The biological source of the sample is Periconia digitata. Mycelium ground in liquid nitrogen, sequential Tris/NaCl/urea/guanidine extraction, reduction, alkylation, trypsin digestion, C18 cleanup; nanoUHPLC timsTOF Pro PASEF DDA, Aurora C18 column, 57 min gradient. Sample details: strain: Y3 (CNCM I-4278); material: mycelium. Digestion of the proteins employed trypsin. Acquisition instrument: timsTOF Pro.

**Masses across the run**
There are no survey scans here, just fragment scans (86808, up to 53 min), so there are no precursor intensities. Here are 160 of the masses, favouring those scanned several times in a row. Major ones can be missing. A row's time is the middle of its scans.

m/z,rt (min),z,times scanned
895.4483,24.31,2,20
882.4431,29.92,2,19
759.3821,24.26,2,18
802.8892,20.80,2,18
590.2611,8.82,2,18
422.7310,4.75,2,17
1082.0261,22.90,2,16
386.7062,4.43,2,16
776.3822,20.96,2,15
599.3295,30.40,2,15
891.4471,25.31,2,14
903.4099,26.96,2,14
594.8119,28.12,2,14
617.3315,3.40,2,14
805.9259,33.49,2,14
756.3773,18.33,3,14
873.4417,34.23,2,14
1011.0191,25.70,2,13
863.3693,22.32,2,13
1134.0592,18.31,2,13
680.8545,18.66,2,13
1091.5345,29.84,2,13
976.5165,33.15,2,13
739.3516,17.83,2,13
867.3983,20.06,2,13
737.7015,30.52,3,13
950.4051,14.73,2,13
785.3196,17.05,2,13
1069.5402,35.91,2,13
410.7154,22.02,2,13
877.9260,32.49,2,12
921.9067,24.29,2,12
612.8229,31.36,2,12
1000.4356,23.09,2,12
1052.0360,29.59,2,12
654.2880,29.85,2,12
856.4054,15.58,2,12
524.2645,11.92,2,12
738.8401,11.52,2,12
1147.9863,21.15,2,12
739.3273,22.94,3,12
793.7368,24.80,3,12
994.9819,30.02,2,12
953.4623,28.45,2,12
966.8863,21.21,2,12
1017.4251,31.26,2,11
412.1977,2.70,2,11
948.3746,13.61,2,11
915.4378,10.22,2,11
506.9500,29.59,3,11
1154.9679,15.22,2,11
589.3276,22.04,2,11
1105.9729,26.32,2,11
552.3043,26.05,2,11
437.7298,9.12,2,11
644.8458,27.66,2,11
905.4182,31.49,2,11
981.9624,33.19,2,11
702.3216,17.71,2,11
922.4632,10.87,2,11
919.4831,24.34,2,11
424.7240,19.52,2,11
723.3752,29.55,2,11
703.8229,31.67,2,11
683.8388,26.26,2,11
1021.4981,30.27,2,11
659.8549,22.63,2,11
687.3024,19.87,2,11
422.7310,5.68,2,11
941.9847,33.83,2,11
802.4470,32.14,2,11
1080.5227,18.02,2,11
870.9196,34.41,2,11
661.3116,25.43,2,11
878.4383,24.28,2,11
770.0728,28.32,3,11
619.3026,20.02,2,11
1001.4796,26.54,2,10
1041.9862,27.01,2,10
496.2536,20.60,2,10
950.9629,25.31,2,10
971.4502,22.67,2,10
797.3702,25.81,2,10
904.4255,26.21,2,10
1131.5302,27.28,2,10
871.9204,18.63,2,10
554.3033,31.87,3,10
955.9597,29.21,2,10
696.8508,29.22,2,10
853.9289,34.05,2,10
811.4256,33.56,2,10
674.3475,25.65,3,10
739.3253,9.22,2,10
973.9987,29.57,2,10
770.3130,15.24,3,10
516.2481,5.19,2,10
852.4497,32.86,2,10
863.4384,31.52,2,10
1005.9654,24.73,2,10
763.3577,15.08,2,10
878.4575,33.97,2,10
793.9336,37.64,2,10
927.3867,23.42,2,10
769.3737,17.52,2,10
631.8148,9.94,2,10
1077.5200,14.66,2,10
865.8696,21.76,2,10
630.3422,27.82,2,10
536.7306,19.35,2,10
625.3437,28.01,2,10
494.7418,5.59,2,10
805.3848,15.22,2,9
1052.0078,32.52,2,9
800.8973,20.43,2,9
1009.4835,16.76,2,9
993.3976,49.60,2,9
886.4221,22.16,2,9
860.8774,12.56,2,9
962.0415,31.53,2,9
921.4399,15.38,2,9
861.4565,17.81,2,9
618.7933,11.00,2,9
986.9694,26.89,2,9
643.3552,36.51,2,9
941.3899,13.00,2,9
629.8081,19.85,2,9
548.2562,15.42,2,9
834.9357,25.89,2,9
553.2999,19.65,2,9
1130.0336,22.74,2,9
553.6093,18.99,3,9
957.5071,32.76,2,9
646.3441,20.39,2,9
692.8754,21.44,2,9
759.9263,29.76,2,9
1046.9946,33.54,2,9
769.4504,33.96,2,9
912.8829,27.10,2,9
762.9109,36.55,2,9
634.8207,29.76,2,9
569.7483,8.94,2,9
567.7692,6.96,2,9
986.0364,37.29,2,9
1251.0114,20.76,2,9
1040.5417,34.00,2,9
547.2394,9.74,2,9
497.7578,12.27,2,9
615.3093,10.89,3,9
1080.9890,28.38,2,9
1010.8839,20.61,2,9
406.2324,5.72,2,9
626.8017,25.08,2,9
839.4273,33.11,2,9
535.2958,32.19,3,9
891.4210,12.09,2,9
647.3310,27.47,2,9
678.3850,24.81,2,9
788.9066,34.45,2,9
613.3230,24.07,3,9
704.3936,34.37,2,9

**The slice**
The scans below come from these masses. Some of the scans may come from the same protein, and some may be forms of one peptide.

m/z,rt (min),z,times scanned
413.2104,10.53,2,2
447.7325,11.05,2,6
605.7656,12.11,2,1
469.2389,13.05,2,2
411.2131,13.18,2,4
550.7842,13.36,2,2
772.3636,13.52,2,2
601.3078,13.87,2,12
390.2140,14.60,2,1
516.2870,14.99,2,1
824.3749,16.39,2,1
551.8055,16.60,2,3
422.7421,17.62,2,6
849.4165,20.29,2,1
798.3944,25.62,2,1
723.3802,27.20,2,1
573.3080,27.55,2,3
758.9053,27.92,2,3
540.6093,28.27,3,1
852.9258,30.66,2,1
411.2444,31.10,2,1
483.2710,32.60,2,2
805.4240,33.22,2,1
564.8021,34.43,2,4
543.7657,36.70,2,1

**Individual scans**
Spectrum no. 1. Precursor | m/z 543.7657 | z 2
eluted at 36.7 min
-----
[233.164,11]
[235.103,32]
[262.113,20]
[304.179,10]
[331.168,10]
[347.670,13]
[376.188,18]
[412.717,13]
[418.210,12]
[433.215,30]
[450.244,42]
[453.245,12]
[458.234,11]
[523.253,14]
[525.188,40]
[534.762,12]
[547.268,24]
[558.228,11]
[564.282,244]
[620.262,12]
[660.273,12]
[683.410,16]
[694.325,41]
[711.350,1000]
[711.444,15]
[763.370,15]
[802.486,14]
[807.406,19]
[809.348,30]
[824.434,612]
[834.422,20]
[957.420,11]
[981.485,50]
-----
Fragment matches: 235.10 (a2); 347.67 (y5-NH3++); 376.19 (b3); 412.72 (y6++); 433.22 (y3-NH3); 450.24 (y3); 523.25 (b4); 534.76 (p-H2O++); 547.27 (y4-NH3); 564.28 (y4); 620.26 (b5-NH3); 694.33 (y5-NH3); 711.35 (y5); 807.41 (y6-NH3); 824.43 (y6)
Proposed sequence: DFLFNFQR
ID confidence: firm

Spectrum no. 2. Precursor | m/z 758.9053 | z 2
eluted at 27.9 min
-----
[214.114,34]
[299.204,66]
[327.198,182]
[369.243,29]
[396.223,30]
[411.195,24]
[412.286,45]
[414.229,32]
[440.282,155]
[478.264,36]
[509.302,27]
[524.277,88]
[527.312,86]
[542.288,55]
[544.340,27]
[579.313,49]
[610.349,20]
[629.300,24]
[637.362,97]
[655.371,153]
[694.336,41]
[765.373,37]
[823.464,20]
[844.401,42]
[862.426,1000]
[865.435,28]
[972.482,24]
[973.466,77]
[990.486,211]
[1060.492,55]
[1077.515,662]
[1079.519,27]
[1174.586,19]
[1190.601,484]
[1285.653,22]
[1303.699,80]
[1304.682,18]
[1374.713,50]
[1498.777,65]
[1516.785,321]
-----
Fragment matches: 214.11 (b3); 299.20 (a4); 327.20 (b4); 369.24 (AAII internal); 412.29 (a5); 440.28 (b5); 478.26 (y4); 509.30 (b6-H2O); 527.31 (b6); 579.31 (y5); 637.36 (b7-H2O); 655.37 (b7); 694.34 (y6); 765.37 (y7); 823.46 (b9); 862.43 (y8); 972.48 (y9-H2O); 973.47 (y9-NH3); 990.49 (y9); 1060.49 (y10-NH3); 1077.52 (y10); 1190.60 (y11); 1285.65 (y12-H2O); 1303.70 (y12); 1374.71 (y13); 1516.79 (p)
Proposed sequence: AAAIISQPADTMLSK
ID confidence: firm

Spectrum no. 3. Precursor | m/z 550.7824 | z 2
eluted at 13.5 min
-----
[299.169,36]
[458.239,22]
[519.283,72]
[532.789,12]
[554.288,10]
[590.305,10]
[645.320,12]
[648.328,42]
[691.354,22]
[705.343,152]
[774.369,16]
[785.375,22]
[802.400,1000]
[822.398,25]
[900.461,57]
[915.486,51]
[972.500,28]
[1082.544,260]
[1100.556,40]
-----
Fragment matches: 299.17 (b3); 458.24 (y9++); 519.28 (y5); 648.33 (y6); 705.34 (y7); 785.38 (y8-NH3); 802.40 (y8); 822.40 (b9-NH3); 915.49 (y9); 972.50 (y10); 1100.56 (p)
Proposed sequence: QGLPGEGTVSR
ID confidence: firm

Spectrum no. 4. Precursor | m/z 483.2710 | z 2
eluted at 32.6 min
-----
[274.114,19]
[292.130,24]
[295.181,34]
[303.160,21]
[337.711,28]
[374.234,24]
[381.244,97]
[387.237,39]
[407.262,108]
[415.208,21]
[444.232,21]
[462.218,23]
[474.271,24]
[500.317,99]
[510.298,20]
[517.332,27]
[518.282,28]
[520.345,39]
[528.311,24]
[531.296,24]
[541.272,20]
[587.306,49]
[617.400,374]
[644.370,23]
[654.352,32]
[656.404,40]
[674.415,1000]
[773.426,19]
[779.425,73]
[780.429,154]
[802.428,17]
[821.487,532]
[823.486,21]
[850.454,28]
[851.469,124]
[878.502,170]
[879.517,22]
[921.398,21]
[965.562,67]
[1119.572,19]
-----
Fragment matches: 274.11 (b3-H2O); 292.13 (b3); 337.71 (y6++); 381.24 (GPIL internal); 407.26 (y3); 474.27 (p-H2O++); 520.35 (y4); 541.27 (b6-H2O); 617.40 (y5); 654.35 (b7-H2O); 674.42 (y6); 821.49 (y7); 878.50 (y8)
Proposed sequence: SGFGPILFK
ID confidence: firm

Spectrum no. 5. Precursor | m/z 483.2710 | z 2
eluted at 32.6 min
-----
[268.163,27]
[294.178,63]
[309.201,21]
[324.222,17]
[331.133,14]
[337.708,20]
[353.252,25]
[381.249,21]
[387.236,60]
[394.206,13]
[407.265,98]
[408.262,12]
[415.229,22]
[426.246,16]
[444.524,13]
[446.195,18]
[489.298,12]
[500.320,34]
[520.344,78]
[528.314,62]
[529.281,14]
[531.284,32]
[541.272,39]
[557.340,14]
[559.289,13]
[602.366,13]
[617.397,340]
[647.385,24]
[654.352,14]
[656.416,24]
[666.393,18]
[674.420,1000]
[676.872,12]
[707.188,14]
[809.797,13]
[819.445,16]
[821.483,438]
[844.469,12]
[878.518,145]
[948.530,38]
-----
Same precursor as scan 4 and at about the same time. Shared peaks include that scan's y3, y4, y5, y6, y6++, y7 and y8.
Fragment matches: 268.16 (GPI internal); 294.18 (y2); 309.20 (y5++); 331.13 (b4-H2O); 337.71 (y6++); 381.25 (GPIL internal); 407.27 (y3); 415.23 (FGPI internal); 446.20 (b5); 520.34 (y4); 531.28 (a6); 541.27 (b6-H2O); 559.29 (b6); 617.40 (y5); 654.35 (b7-H2O); 674.42 (y6); 819.45 (b8); 821.48 (y7); 878.52 (y8)
Proposed sequence: SGFGPILFK
ID confidence: firm

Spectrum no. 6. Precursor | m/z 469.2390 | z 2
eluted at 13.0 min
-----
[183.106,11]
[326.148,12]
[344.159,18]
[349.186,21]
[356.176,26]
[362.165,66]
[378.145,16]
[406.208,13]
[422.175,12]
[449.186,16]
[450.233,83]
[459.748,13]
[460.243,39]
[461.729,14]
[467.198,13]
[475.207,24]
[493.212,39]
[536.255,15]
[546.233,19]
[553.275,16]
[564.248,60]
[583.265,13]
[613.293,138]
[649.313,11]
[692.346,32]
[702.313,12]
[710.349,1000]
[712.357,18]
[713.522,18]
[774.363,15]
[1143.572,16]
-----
Fragment matches: 349.19 (y3); 450.23 (y4); 460.24 (p-H2O++); 467.20 (YTMA internal); 493.21 (PYTM internal); 564.25 (PYTMA internal); 613.29 (y5); 692.35 (y6-H2O); 710.35 (y6); 774.36 (b7-NH3)
Proposed sequence: QVPYTMAK
ID confidence: firm

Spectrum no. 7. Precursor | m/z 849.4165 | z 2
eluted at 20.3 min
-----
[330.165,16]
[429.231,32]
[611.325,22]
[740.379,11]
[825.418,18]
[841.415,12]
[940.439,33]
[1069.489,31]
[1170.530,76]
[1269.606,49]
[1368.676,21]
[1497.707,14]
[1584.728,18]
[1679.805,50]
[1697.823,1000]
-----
Fragment matches: 330.17 (b3); 429.23 (b4); 611.33 (y5); 740.38 (b7-H2O); 825.42 (y7); 940.44 (y8); 1069.49 (y9); 1170.53 (y10); 1269.61 (y11); 1368.68 (y12); 1497.71 (y13); 1584.73 (y14); 1697.82 (p)
Proposed sequence: LSEVVTEDDVHEAVR
ID confidence: firm

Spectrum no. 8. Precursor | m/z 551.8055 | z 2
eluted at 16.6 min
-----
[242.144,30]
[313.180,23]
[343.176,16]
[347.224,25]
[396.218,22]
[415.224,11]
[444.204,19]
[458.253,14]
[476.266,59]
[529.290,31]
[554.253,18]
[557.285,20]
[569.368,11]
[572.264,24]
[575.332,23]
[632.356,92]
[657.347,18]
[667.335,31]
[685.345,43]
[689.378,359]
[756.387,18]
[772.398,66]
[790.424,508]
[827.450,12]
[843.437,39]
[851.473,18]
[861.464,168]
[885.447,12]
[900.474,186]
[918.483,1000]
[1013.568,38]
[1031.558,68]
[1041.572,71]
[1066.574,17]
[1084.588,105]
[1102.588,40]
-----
Fragment matches: 242.14 (b3); 313.18 (b4); 347.22 (y3); 396.22 (b5-H2O); 458.25 (y4-H2O); 476.27 (y4); 575.33 (y5); 632.36 (y6); 689.38 (y7); 756.39 (b9); 790.42 (y8); 843.44 (y9-H2O); 851.47 (b10-H2O); 861.46 (y9); 900.47 (y10-H2O); 918.48 (y10); 1013.57 (y11-H2O); 1031.56 (y11)
Proposed sequence: ALGATGGVEISK
ID confidence: firm

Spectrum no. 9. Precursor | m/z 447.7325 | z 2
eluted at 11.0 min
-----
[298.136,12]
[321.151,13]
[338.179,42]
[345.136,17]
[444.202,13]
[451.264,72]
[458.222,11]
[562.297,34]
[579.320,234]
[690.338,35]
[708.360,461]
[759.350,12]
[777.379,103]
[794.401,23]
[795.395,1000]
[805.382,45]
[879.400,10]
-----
Fragment matches: 298.14 (b3-H2O); 321.15 (y2-NH3); 338.18 (y2); 345.14 (SEQ internal); 444.20 (b4); 451.26 (y3); 458.22 (SEQI internal); 562.30 (y4-NH3); 579.32 (y4); 708.36 (y5); 777.38 (y6-H2O); 795.40 (y6)
Proposed sequence: VSEQIYR
ID confidence: firm

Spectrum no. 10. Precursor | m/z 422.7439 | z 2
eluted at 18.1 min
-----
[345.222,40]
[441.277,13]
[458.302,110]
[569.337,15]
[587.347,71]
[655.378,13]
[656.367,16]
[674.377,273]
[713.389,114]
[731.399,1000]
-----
Fragment matches: 345.22 (y3); 441.28 (y4-NH3); 458.30 (y4); 569.34 (y5-H2O); 587.35 (y5); 656.37 (y6-H2O); 674.38 (y6); 713.39 (y7-H2O); 731.40 (y7)
Proposed sequence: IGSELGLR
ID confidence: firm

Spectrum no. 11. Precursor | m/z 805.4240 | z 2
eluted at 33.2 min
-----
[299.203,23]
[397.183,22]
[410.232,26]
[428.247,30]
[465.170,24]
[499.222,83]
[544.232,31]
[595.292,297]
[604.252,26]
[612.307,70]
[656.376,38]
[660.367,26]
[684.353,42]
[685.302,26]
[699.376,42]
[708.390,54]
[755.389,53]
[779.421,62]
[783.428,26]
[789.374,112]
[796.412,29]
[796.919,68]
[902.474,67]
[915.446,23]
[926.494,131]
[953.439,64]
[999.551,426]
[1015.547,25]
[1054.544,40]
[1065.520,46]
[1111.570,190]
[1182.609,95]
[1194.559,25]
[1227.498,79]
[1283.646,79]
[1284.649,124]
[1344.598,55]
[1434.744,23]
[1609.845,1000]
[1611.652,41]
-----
Fragment matches: 410.23 (b5-H2O); 428.25 (b5); 684.35 (b8); 708.39 (y6); 779.42 (y7); 796.41 (p-H2O++); 796.92 (p-NH3++); 902.47 (b10); 926.49 (y8); 1015.55 (b11); 1054.54 (y9); 1111.57 (y10); 1182.61 (y11); 1283.65 (y12); 1284.65 (y12 13C); 1609.85 (p)
Proposed sequence: VGGITAGQFAIYGDIK
ID confidence: firm

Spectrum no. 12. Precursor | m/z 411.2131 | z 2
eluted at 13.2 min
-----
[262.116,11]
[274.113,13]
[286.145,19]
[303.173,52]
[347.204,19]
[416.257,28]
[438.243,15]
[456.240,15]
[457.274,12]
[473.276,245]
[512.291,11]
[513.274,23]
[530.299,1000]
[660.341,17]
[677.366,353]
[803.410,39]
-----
Fragment matches: 262.12 (FGG internal); 274.11 (b3-H2O); 286.15 (y3-NH3); 303.17 (y3); 416.26 (y4); 473.28 (y5); 513.27 (y6-NH3); 530.30 (y6); 660.34 (y7-NH3); 677.37 (y7)
Proposed sequence: GSFGGIGAR
ID confidence: firm

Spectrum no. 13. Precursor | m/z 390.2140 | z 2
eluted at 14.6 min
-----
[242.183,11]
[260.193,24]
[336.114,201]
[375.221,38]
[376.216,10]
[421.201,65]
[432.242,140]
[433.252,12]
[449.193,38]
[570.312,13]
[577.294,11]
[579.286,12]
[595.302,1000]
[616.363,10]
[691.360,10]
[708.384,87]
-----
Fragment matches: 242.18 (y2-H2O); 260.19 (y2); 336.11 (YGD internal); 375.22 (y3); 432.24 (y4); 577.29 (y5-H2O); 595.30 (y5); 691.36 (y6-NH3); 708.38 (y6)
Proposed sequence: AIYGDIK
ID confidence: firm

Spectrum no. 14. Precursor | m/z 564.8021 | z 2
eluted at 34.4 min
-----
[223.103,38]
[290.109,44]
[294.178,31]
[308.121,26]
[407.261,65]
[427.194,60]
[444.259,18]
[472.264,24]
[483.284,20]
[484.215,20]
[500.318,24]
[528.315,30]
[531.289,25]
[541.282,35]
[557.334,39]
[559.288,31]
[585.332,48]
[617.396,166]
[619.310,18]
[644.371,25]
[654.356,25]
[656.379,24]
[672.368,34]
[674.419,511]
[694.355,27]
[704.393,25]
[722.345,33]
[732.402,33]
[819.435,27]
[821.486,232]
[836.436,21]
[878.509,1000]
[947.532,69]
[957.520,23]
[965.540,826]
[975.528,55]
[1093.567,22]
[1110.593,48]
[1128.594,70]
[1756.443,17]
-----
Relative to scan 4, this peptide measures about 163.06 Da heavier. The peaks in common include scan 4's y3, y5, y6, y7 and y8.
Fragment matches: 223.10 (a2); 290.11 (b3-H2O); 294.18 (y2); 308.12 (b3); 407.26 (y3); 617.40 (y5); 674.42 (y6); 694.36 (a7); 722.35 (b7); 821.49 (y7); 878.51 (y8); 947.53 (y9-H2O); 965.54 (y9); 1128.59 (p)
Proposed sequence: YSGFGPILFK
ID confidence: firm

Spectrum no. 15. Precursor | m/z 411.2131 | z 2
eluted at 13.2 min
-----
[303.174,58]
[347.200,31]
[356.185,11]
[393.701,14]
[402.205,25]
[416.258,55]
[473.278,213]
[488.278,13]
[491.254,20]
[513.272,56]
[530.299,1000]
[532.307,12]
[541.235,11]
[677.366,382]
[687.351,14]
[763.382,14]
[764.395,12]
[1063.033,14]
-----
Same precursor as scan 12 and at about the same time. The peaks in common include scan 12's y3, y4, y5, y6 and y7.
Fragment matches: 303.17 (y3); 402.21 (p-H2O++); 416.26 (y4); 473.28 (y5); 513.27 (y6-NH3); 530.30 (y6); 677.37 (y7); 764.40 (y8)
Proposed sequence: GSFGGIGAR
ID confidence: firm

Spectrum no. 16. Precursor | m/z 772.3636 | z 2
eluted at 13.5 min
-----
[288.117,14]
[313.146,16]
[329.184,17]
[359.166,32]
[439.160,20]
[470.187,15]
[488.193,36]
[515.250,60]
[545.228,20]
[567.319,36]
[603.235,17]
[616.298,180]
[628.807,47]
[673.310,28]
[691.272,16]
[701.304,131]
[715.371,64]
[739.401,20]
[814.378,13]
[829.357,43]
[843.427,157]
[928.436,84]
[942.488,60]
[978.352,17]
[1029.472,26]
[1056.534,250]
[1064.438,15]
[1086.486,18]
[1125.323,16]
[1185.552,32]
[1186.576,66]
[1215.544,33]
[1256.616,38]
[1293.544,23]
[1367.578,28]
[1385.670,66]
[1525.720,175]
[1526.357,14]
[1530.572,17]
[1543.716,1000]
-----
Fragment matches: 288.12 (b3); 329.18 (y3); 470.19 (b5-H2O); 488.19 (b5); 515.25 (y5); 545.23 (b6); 616.30 (y6); 628.81 (y13++); 673.31 (a8); 701.30 (b8); 715.37 (y7); 829.36 (b9); 843.43 (y8); 928.44 (b10); 942.49 (y9); 1029.47 (b11); 1056.53 (y11); 1086.49 (b12); 1185.55 (y12); 1215.54 (b13); 1256.62 (y13); 1385.67 (y14); 1543.72 (p)
Proposed sequence: SAEAEGGVQVTGEGPR
ID confidence: firm

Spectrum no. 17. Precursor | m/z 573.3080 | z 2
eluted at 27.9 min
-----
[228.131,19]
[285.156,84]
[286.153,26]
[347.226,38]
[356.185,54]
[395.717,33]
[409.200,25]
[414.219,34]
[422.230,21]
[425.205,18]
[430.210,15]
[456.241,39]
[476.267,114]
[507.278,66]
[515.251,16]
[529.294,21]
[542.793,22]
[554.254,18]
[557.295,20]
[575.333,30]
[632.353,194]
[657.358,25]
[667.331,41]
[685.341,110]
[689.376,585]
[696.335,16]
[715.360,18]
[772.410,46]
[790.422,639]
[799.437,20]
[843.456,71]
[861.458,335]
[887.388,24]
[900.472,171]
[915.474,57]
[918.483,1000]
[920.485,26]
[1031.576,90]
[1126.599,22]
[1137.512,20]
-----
Relative to scan 8, the neutral mass is about 43.00 Da heavier. The peaks in common include that scan's y4, y5, y6, y7, y8, y9, y10 and y11. Moved by the same mass: that scan's b3 to 285.16, b4 to 356.19.
Fragment matches: 228.13 (b2); 285.16 (b3); 347.23 (y3); 356.19 (b4); 395.72 (y8++); 422.23 (y9-H2O++); 476.27 (y4); 507.28 (y11-H2O++); 575.33 (y5); 632.35 (y6); 689.38 (y7); 772.41 (y8-H2O); 790.42 (y8); 843.46 (y9-H2O); 861.46 (y9); 900.47 (y10-H2O); 918.48 (y10); 1031.58 (y11)
Proposed sequence: [+43.0058]-ALGATGGVEISK
ID confidence: good

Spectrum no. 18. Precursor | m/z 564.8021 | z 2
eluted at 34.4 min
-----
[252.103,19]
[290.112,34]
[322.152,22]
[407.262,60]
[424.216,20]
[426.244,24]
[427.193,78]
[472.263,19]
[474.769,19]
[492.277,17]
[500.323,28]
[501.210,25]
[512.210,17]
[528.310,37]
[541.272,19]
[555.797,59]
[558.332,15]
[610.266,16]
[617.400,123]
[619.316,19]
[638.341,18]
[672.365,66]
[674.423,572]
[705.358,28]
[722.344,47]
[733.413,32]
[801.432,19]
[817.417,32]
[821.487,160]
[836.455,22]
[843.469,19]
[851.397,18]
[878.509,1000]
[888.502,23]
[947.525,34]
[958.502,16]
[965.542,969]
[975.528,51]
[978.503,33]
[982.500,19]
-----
Same precursor as scan 14 and at about the same time. Recurring here: that scan's b7, y3, y5, y6, y7, y8 and y9.
Fragment matches: 290.11 (b3-H2O); 407.26 (y3); 512.21 (b5); 555.80 (p-H2O++); 617.40 (y5); 674.42 (y6); 722.34 (b7); 817.42 (b8-H2O); 821.49 (y7); 878.51 (y8); 947.53 (y9-H2O); 965.54 (y9); 982.50 (b9)
Proposed sequence: YSGFGPILFK
ID confidence: firm

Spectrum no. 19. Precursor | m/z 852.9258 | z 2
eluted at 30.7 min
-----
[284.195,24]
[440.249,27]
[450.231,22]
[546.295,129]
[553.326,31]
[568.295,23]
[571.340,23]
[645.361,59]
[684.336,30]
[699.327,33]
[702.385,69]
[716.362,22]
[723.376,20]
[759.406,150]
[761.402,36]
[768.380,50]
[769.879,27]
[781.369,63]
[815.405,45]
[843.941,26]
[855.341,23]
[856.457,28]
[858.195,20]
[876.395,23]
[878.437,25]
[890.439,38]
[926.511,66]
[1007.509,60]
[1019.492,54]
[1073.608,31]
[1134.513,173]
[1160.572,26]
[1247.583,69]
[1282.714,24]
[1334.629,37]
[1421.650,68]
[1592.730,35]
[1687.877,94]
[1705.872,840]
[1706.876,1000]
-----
Fragment matches: 284.20 (b3); 440.25 (b5-H2O); 546.30 (y5); 553.33 (b6-H2O); 571.34 (b6); 645.36 (y6); 702.39 (y7); 759.41 (y8); 815.41 (b8); 890.44 (y9); 1019.49 (y10); 1134.51 (y11); 1247.58 (y12); 1334.63 (y13); 1421.65 (y14)
Proposed sequence: AVLSSLDEMGGVGQSVR
ID confidence: firm

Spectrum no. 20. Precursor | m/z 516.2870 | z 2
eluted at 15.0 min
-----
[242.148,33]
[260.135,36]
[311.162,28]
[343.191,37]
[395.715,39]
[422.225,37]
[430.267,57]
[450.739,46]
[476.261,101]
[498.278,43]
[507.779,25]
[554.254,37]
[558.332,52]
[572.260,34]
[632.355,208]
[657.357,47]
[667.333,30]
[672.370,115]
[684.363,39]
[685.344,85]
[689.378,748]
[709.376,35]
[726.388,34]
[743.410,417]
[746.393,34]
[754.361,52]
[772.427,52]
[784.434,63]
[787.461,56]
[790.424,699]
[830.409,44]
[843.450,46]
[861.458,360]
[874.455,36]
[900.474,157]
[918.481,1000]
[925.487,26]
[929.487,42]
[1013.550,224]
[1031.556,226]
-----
Compared with scan 8, the neutral mass is about 71.04 Da lighter. Recurring here: scan 8's y6, y7, y8, y9 and y10. Moved by the same mass: scan 8's b4 to 242.15 (b3 here), b9 to 685.34 (b8 here).
Fragment matches: 242.15 (b3); 343.19 (b4); 395.72 (y8++); 422.23 (y9-H2O++); 450.74 (y10-H2O++); 632.36 (y6); 667.33 (b8-H2O); 685.34 (b8); 689.38 (y7); 790.42 (y8); 843.45 (y9-H2O); 861.46 (y9); 900.47 (y10-H2O); 918.48 (y10); 1031.56 (p)
Proposed sequence: LGATGGVEISK
ID confidence: firm

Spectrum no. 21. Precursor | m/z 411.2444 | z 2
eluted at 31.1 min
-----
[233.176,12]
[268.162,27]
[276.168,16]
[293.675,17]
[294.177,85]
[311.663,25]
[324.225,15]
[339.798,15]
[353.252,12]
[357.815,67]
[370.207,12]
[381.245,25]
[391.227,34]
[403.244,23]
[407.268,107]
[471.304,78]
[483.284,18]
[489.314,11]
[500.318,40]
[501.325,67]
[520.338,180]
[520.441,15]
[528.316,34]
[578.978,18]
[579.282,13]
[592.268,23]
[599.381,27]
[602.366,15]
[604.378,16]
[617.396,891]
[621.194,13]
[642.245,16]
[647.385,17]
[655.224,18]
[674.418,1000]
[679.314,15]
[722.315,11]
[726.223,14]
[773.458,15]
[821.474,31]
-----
Compared with scan 4, the neutral mass is about 144.05 Da lighter. Shared peaks include that scan's y3, y4, y5 and y6.
Fragment matches: 268.16 (GPI internal); 276.17 (y2-H2O); 294.18 (y2); 324.23 (PIL internal); 381.25 (GPIL internal); 407.27 (y3); 500.32 (a5); 520.34 (y4); 528.32 (b5); 617.40 (y5); 674.42 (y6)
Proposed sequence: FGPILFK
ID confidence: good

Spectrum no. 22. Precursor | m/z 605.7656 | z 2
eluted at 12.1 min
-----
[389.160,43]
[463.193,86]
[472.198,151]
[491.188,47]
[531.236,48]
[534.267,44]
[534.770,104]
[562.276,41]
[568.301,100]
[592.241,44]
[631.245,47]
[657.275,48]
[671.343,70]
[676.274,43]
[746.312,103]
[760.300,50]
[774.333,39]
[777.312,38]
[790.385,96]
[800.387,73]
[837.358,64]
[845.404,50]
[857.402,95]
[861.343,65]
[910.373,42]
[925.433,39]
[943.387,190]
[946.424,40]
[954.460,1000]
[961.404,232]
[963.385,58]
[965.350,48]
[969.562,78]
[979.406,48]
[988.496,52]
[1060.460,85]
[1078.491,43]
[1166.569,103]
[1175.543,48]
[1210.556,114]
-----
Fragment matches: 562.28 (y5); 631.25 (b7-H2O); 760.30 (b8-NH3); 777.31 (b8); 861.34 (b9-NH3); 961.40 (b10-H2O); 979.41 (b10); 1060.46 (b11-H2O); 1078.49 (b11)
Proposed sequence: NTASSGMQTTVN
ID confidence: fair

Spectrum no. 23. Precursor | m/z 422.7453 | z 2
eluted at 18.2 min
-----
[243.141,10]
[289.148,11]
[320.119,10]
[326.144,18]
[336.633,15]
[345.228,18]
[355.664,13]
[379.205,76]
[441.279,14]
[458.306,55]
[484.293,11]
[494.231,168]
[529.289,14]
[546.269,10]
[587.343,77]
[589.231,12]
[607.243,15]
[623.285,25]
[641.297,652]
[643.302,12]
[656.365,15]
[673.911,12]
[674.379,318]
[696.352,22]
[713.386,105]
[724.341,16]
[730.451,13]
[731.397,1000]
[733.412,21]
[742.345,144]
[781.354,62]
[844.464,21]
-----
The same precursor as scan 10 and at about the same time. The peaks in common include that scan's y3, y4, y5, y6 and y7.
Fragment matches: 345.23 (y3); 441.28 (y4-NH3); 458.31 (y4); 587.34 (y5); 656.37 (y6-H2O); 674.38 (y6); 713.39 (y7-H2O); 731.40 (y7)
Proposed sequence: IGSELGLR
ID confidence: firm

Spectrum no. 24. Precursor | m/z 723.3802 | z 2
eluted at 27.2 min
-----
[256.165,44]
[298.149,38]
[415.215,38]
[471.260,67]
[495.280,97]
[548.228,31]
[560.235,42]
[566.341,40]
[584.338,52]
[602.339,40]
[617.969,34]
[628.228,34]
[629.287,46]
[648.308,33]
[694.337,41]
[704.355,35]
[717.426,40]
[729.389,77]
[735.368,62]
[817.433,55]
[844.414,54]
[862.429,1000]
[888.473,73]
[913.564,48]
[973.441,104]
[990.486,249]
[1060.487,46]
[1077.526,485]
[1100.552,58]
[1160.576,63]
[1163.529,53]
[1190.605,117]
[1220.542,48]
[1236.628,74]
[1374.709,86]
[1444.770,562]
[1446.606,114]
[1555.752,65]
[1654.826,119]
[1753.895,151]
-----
Compared with scan 2, the neutral mass is about 71.05 Da lighter. The peaks in common include scan 2's y6, y8, y9, y10, y11 and y13.
Fragment matches: 256.17 (b3); 584.34 (b6); 694.34 (y6); 844.41 (y8-H2O); 862.43 (y8); 990.49 (y9); 1060.49 (y10-NH3); 1077.53 (y10); 1190.61 (y11); 1374.71 (y13)
Proposed sequence: AAIISQPADTMLSK
ID confidence: good

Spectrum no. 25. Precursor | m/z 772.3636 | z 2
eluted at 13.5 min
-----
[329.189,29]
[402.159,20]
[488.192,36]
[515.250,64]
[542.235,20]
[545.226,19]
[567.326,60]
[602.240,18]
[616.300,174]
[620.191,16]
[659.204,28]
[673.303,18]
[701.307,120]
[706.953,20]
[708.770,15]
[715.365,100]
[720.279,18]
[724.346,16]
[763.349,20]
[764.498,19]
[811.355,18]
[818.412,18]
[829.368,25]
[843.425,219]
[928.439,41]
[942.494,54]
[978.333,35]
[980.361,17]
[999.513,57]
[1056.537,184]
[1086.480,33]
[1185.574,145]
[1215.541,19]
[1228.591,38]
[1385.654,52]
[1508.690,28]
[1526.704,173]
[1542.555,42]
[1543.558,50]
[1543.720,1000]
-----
The same precursor as scan 16 and at about the same time. The peaks in common include that scan's y5, y6, y7, y8, y9, y11, y12 and y14.
Fragment matches: 329.19 (y3); 488.19 (b5); 515.25 (y5); 545.23 (b6); 602.24 (b7); 616.30 (y6); 701.31 (b8); 715.37 (y7); 763.35 (p-H2O++); 811.36 (b9-H2O); 829.37 (b9); 843.43 (y8); 928.44 (b10); 942.49 (y9); 999.51 (y10); 1056.54 (y11); 1086.48 (b12); 1185.57 (y12); 1215.54 (b13); 1385.65 (y14); 1543.72 (p)
Proposed sequence: SAEAEGGVQVTGEGPR
ID confidence: firm

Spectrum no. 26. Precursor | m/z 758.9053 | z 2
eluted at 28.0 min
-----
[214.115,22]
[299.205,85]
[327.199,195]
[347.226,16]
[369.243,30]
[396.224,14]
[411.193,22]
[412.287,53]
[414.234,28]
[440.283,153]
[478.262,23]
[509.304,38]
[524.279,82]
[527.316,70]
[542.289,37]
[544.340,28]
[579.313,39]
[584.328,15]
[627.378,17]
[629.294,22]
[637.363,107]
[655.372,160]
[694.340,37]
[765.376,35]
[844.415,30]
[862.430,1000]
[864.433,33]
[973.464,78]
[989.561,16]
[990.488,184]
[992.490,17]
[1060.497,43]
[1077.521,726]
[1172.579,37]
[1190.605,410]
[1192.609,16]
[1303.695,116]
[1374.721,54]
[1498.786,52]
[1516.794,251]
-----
Same precursor as scan 2 and at about the same time. The peaks in common include scan 2's y6, y7, y8, y9, y10, y11, y12 and y13.
Fragment matches: 214.12 (b3); 299.21 (a4); 327.20 (b4); 347.23 (y3); 412.29 (a5); 440.28 (b5); 478.26 (y4); 509.30 (b6-H2O); 527.32 (b6); 579.31 (y5); 627.38 (a7); 629.29 (PADTML internal); 637.36 (b7-H2O); 655.37 (b7); 694.34 (y6); 765.38 (y7); 844.42 (y8-H2O); 862.43 (y8); 973.46 (y9-NH3); 990.49 (y9); 1060.50 (y10-NH3); 1077.52 (y10); 1172.58 (y11-H2O); 1190.61 (y11); 1303.70 (y12); 1374.72 (y13); 1516.79 (p)
Proposed sequence: AAAIISQPADTMLSK
ID confidence: firm

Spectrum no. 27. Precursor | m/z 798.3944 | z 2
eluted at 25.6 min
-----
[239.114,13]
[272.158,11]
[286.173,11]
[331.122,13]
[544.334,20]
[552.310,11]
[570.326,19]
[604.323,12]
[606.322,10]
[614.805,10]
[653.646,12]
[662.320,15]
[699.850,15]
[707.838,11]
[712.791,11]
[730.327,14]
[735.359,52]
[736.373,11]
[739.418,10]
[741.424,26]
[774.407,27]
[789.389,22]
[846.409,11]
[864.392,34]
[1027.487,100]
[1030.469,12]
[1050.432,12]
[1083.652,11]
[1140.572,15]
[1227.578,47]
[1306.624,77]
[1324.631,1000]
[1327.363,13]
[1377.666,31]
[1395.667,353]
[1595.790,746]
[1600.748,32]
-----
Fragment matches: 272.16 (b3); 604.32 (y5); 735.36 (y6); 789.39 (p-H2O++); 1227.58 (y10); 1306.62 (y11-H2O); 1324.63 (y11); 1377.67 (y12-H2O); 1395.67 (y12); 1595.79 (p)
Proposed sequence: SLAPSLYEMDDVKK
ID confidence: firm

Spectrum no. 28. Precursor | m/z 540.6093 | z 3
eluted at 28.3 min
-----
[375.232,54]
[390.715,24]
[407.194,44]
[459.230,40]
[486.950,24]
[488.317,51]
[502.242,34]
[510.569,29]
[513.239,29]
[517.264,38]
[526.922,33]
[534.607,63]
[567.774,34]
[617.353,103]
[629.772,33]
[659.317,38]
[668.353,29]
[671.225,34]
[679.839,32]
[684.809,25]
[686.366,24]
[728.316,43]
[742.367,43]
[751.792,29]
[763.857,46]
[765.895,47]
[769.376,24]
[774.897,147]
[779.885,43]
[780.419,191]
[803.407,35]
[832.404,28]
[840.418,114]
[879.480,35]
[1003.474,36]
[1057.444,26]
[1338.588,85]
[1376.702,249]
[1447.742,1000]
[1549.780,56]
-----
Fragment matches: 375.23 (y3); 390.72 (y6++); 488.32 (y4); 502.24 (b9++); 534.61 (p-H2O+++); 617.35 (y5); 679.84 (b12++); 765.90 (y13-H2O++); 774.90 (y13++); 780.42 (y6); 840.42 (b8); 879.48 (y7); 1003.47 (b9); 1376.70 (y11); 1447.74 (y12)
Proposed sequence: ATAERPDVYELLSR
ID confidence: firm

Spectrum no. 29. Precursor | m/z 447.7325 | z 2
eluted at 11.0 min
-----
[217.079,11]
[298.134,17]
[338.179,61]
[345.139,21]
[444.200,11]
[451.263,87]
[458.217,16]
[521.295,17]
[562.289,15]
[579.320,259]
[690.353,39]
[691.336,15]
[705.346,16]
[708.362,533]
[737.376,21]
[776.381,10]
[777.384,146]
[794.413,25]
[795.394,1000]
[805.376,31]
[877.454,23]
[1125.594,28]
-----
Same precursor as scan 9 and at about the same time. Recurring here: scan 9's y2, y3, y4, y5 and y6.
Fragment matches: 217.08 (SE internal); 298.13 (b3-H2O); 338.18 (y2); 345.14 (SEQ internal); 451.26 (y3); 562.29 (y4-NH3); 579.32 (y4); 690.35 (y5-H2O); 691.34 (y5-NH3); 708.36 (y5); 777.38 (y6-H2O); 795.39 (y6)
Proposed sequence: VSEQIYR
ID confidence: firm

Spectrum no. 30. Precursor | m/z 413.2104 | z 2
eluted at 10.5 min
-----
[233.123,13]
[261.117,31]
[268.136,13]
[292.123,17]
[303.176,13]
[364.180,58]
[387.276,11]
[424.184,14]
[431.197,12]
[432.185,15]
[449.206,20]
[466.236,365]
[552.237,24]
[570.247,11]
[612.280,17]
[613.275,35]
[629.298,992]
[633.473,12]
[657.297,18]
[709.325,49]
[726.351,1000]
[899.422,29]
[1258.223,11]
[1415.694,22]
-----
Fragment matches: 449.21 (y4-NH3); 466.24 (y4); 612.28 (y5-NH3); 629.30 (y5); 709.33 (y6-NH3); 726.35 (y6)
Proposed sequence: VPYTM[+15.9949]AK
ID confidence: good

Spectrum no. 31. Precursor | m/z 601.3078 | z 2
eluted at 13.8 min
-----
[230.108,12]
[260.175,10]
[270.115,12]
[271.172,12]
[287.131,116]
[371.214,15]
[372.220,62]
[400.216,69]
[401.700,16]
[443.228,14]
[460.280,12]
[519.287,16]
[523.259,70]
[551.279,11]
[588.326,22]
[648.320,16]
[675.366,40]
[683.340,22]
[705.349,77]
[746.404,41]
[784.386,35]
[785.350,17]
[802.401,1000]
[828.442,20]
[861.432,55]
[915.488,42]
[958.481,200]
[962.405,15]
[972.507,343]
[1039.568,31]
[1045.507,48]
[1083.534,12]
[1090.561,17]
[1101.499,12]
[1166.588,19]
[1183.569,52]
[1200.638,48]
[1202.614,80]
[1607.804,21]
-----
Relative to scan 3, the neutral mass is about 101.05 Da heavier. Recurring here: scan 3's y5, y6, y7, y8, y9 and y10. Shifted by that mass: scan 3's b3 to 400.22 (b4 here).
Fragment matches: 230.11 (b2); 287.13 (b3); 372.22 (a4); 400.22 (b4); 401.70 (y8++); 519.29 (y5); 648.32 (y6); 683.34 (b7); 705.35 (y7); 784.39 (y8-H2O); 802.40 (y8); 915.49 (y9); 972.51 (y10); 1083.53 (y11-NH3)
Proposed sequence: TQGLPGEGTVSR
ID confidence: firm

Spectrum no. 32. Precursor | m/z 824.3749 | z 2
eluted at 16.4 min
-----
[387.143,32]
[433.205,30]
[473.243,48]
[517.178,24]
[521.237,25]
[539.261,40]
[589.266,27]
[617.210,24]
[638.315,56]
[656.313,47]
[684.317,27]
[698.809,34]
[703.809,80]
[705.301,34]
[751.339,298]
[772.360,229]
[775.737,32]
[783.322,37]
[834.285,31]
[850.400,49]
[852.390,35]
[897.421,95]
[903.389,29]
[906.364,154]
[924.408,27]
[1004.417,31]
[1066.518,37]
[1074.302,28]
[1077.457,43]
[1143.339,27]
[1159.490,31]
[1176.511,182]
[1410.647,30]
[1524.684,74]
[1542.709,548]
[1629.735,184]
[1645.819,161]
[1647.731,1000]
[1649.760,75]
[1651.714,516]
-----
Fragment matches: 521.24 (y5-H2O); 539.26 (y5); 684.32 (b6); 703.81 (y13++); 751.34 (y7); 850.40 (y8); 897.42 (b8); 1159.49 (y11-NH3); 1176.51 (y11)
Proposed sequence: LQETPDNVPDGQTPH
ID confidence: good

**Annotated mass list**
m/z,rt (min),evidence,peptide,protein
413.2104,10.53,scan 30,VPYTM[+15.9949]AK,Mitochondrial phosphate carrier protein (A0A9W4XT27)
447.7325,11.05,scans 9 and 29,VSEQIYR,Mitochondrial phosphate carrier protein (A0A9W4XT27)
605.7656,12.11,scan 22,NTASSGMQTTVN (uncertain),"Mitochondrial phosphate carrier protein (A0A9W4XT27), if the peptide is right"
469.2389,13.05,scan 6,QVPYTMAK,Mitochondrial phosphate carrier protein (A0A9W4XT27)
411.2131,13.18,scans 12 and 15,GSFGGIGAR,Mitochondrial phosphate carrier protein (A0A9W4XT27)
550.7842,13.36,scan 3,QGLPGEGTVSR,Mitochondrial phosphate carrier protein (A0A9W4XT27)
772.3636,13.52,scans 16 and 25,SAEAEGGVQVTGEGPR,DNA helicase (A0A9W4XRY6)
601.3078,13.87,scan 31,TQGLPGEGTVSR,Mitochondrial phosphate carrier protein (A0A9W4XT27)
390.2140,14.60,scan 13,AIYGDIK,Mitochondrial phosphate carrier protein (A0A9W4XT27)
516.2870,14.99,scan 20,LGATGGVEISK,Mitochondrial phosphate carrier protein (A0A9W4XT27)
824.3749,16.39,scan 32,LQETPDNVPDGQTPH,DNA helicase (A0A9W4XRY6)
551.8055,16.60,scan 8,ALGATGGVEISK,Mitochondrial phosphate carrier protein (A0A9W4XT27)
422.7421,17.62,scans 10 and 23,IGSELGLR,Mitochondrial phosphate carrier protein (A0A9W4XT27)
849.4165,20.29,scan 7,LSEVVTEDDVHEAVR,DNA helicase (A0A9W4XRY6)
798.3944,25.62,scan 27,SLAPSLYEMDDVKK,DNA helicase (A0A9W4XRY6)
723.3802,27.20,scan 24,AAIISQPADTMLSK,Mitochondrial phosphate carrier protein (A0A9W4XT27)
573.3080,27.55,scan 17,[+43.0058]-ALGATGGVEISK,Mitochondrial phosphate carrier protein (A0A9W4XT27)
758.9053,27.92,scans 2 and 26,AAAIISQPADTMLSK,Mitochondrial phosphate carrier protein (A0A9W4XT27)
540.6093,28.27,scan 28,ATAERPDVYELLSR,DNA helicase (A0A9W4XRY6)
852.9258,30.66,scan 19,AVLSSLDEMGGVGQSVR,DNA helicase (A0A9W4XRY6)
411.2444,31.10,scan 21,FGPILFK,Mitochondrial phosphate carrier protein (A0A9W4XT27)
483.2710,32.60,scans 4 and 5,SGFGPILFK,Mitochondrial phosphate carrier protein (A0A9W4XT27)
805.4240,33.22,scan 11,VGGITAGQFAIYGDIK,Mitochondrial phosphate carrier protein (A0A9W4XT27)
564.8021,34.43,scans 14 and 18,YSGFGPILFK,Mitochondrial phosphate carrier protein (A0A9W4XT27)
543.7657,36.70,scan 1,DFLFNFQR,DNA helicase (A0A9W4XRY6)

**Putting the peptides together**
- Scans 1, 7, 16, 19, 25, 27, 28 and 32: 7 peptides of DNA helicase (PDIGIT_LOCUS8441, A0A9W4XRY6). These scans cover residues 222-229, 474-488, 584-611, 888-902, 943-959 and 986-1001 of its 1011 residues.
- Scans 2, 3, 4, 5, 6, 8, 9, 10, 11, 12, 13, 14, 15, 17, 18, 20, 21, 23, 24, 26, 29, 30 and 31: 16 peptides of Mitochondrial phosphate carrier protein (PDIGIT_LOCUS9679, A0A9W4XT27). These scans cover residues 189-206, 213-219, 246-260, 264-275, 279-295, 299-314 and 316-327 of its 327 residues. Scan 22 may belong here too.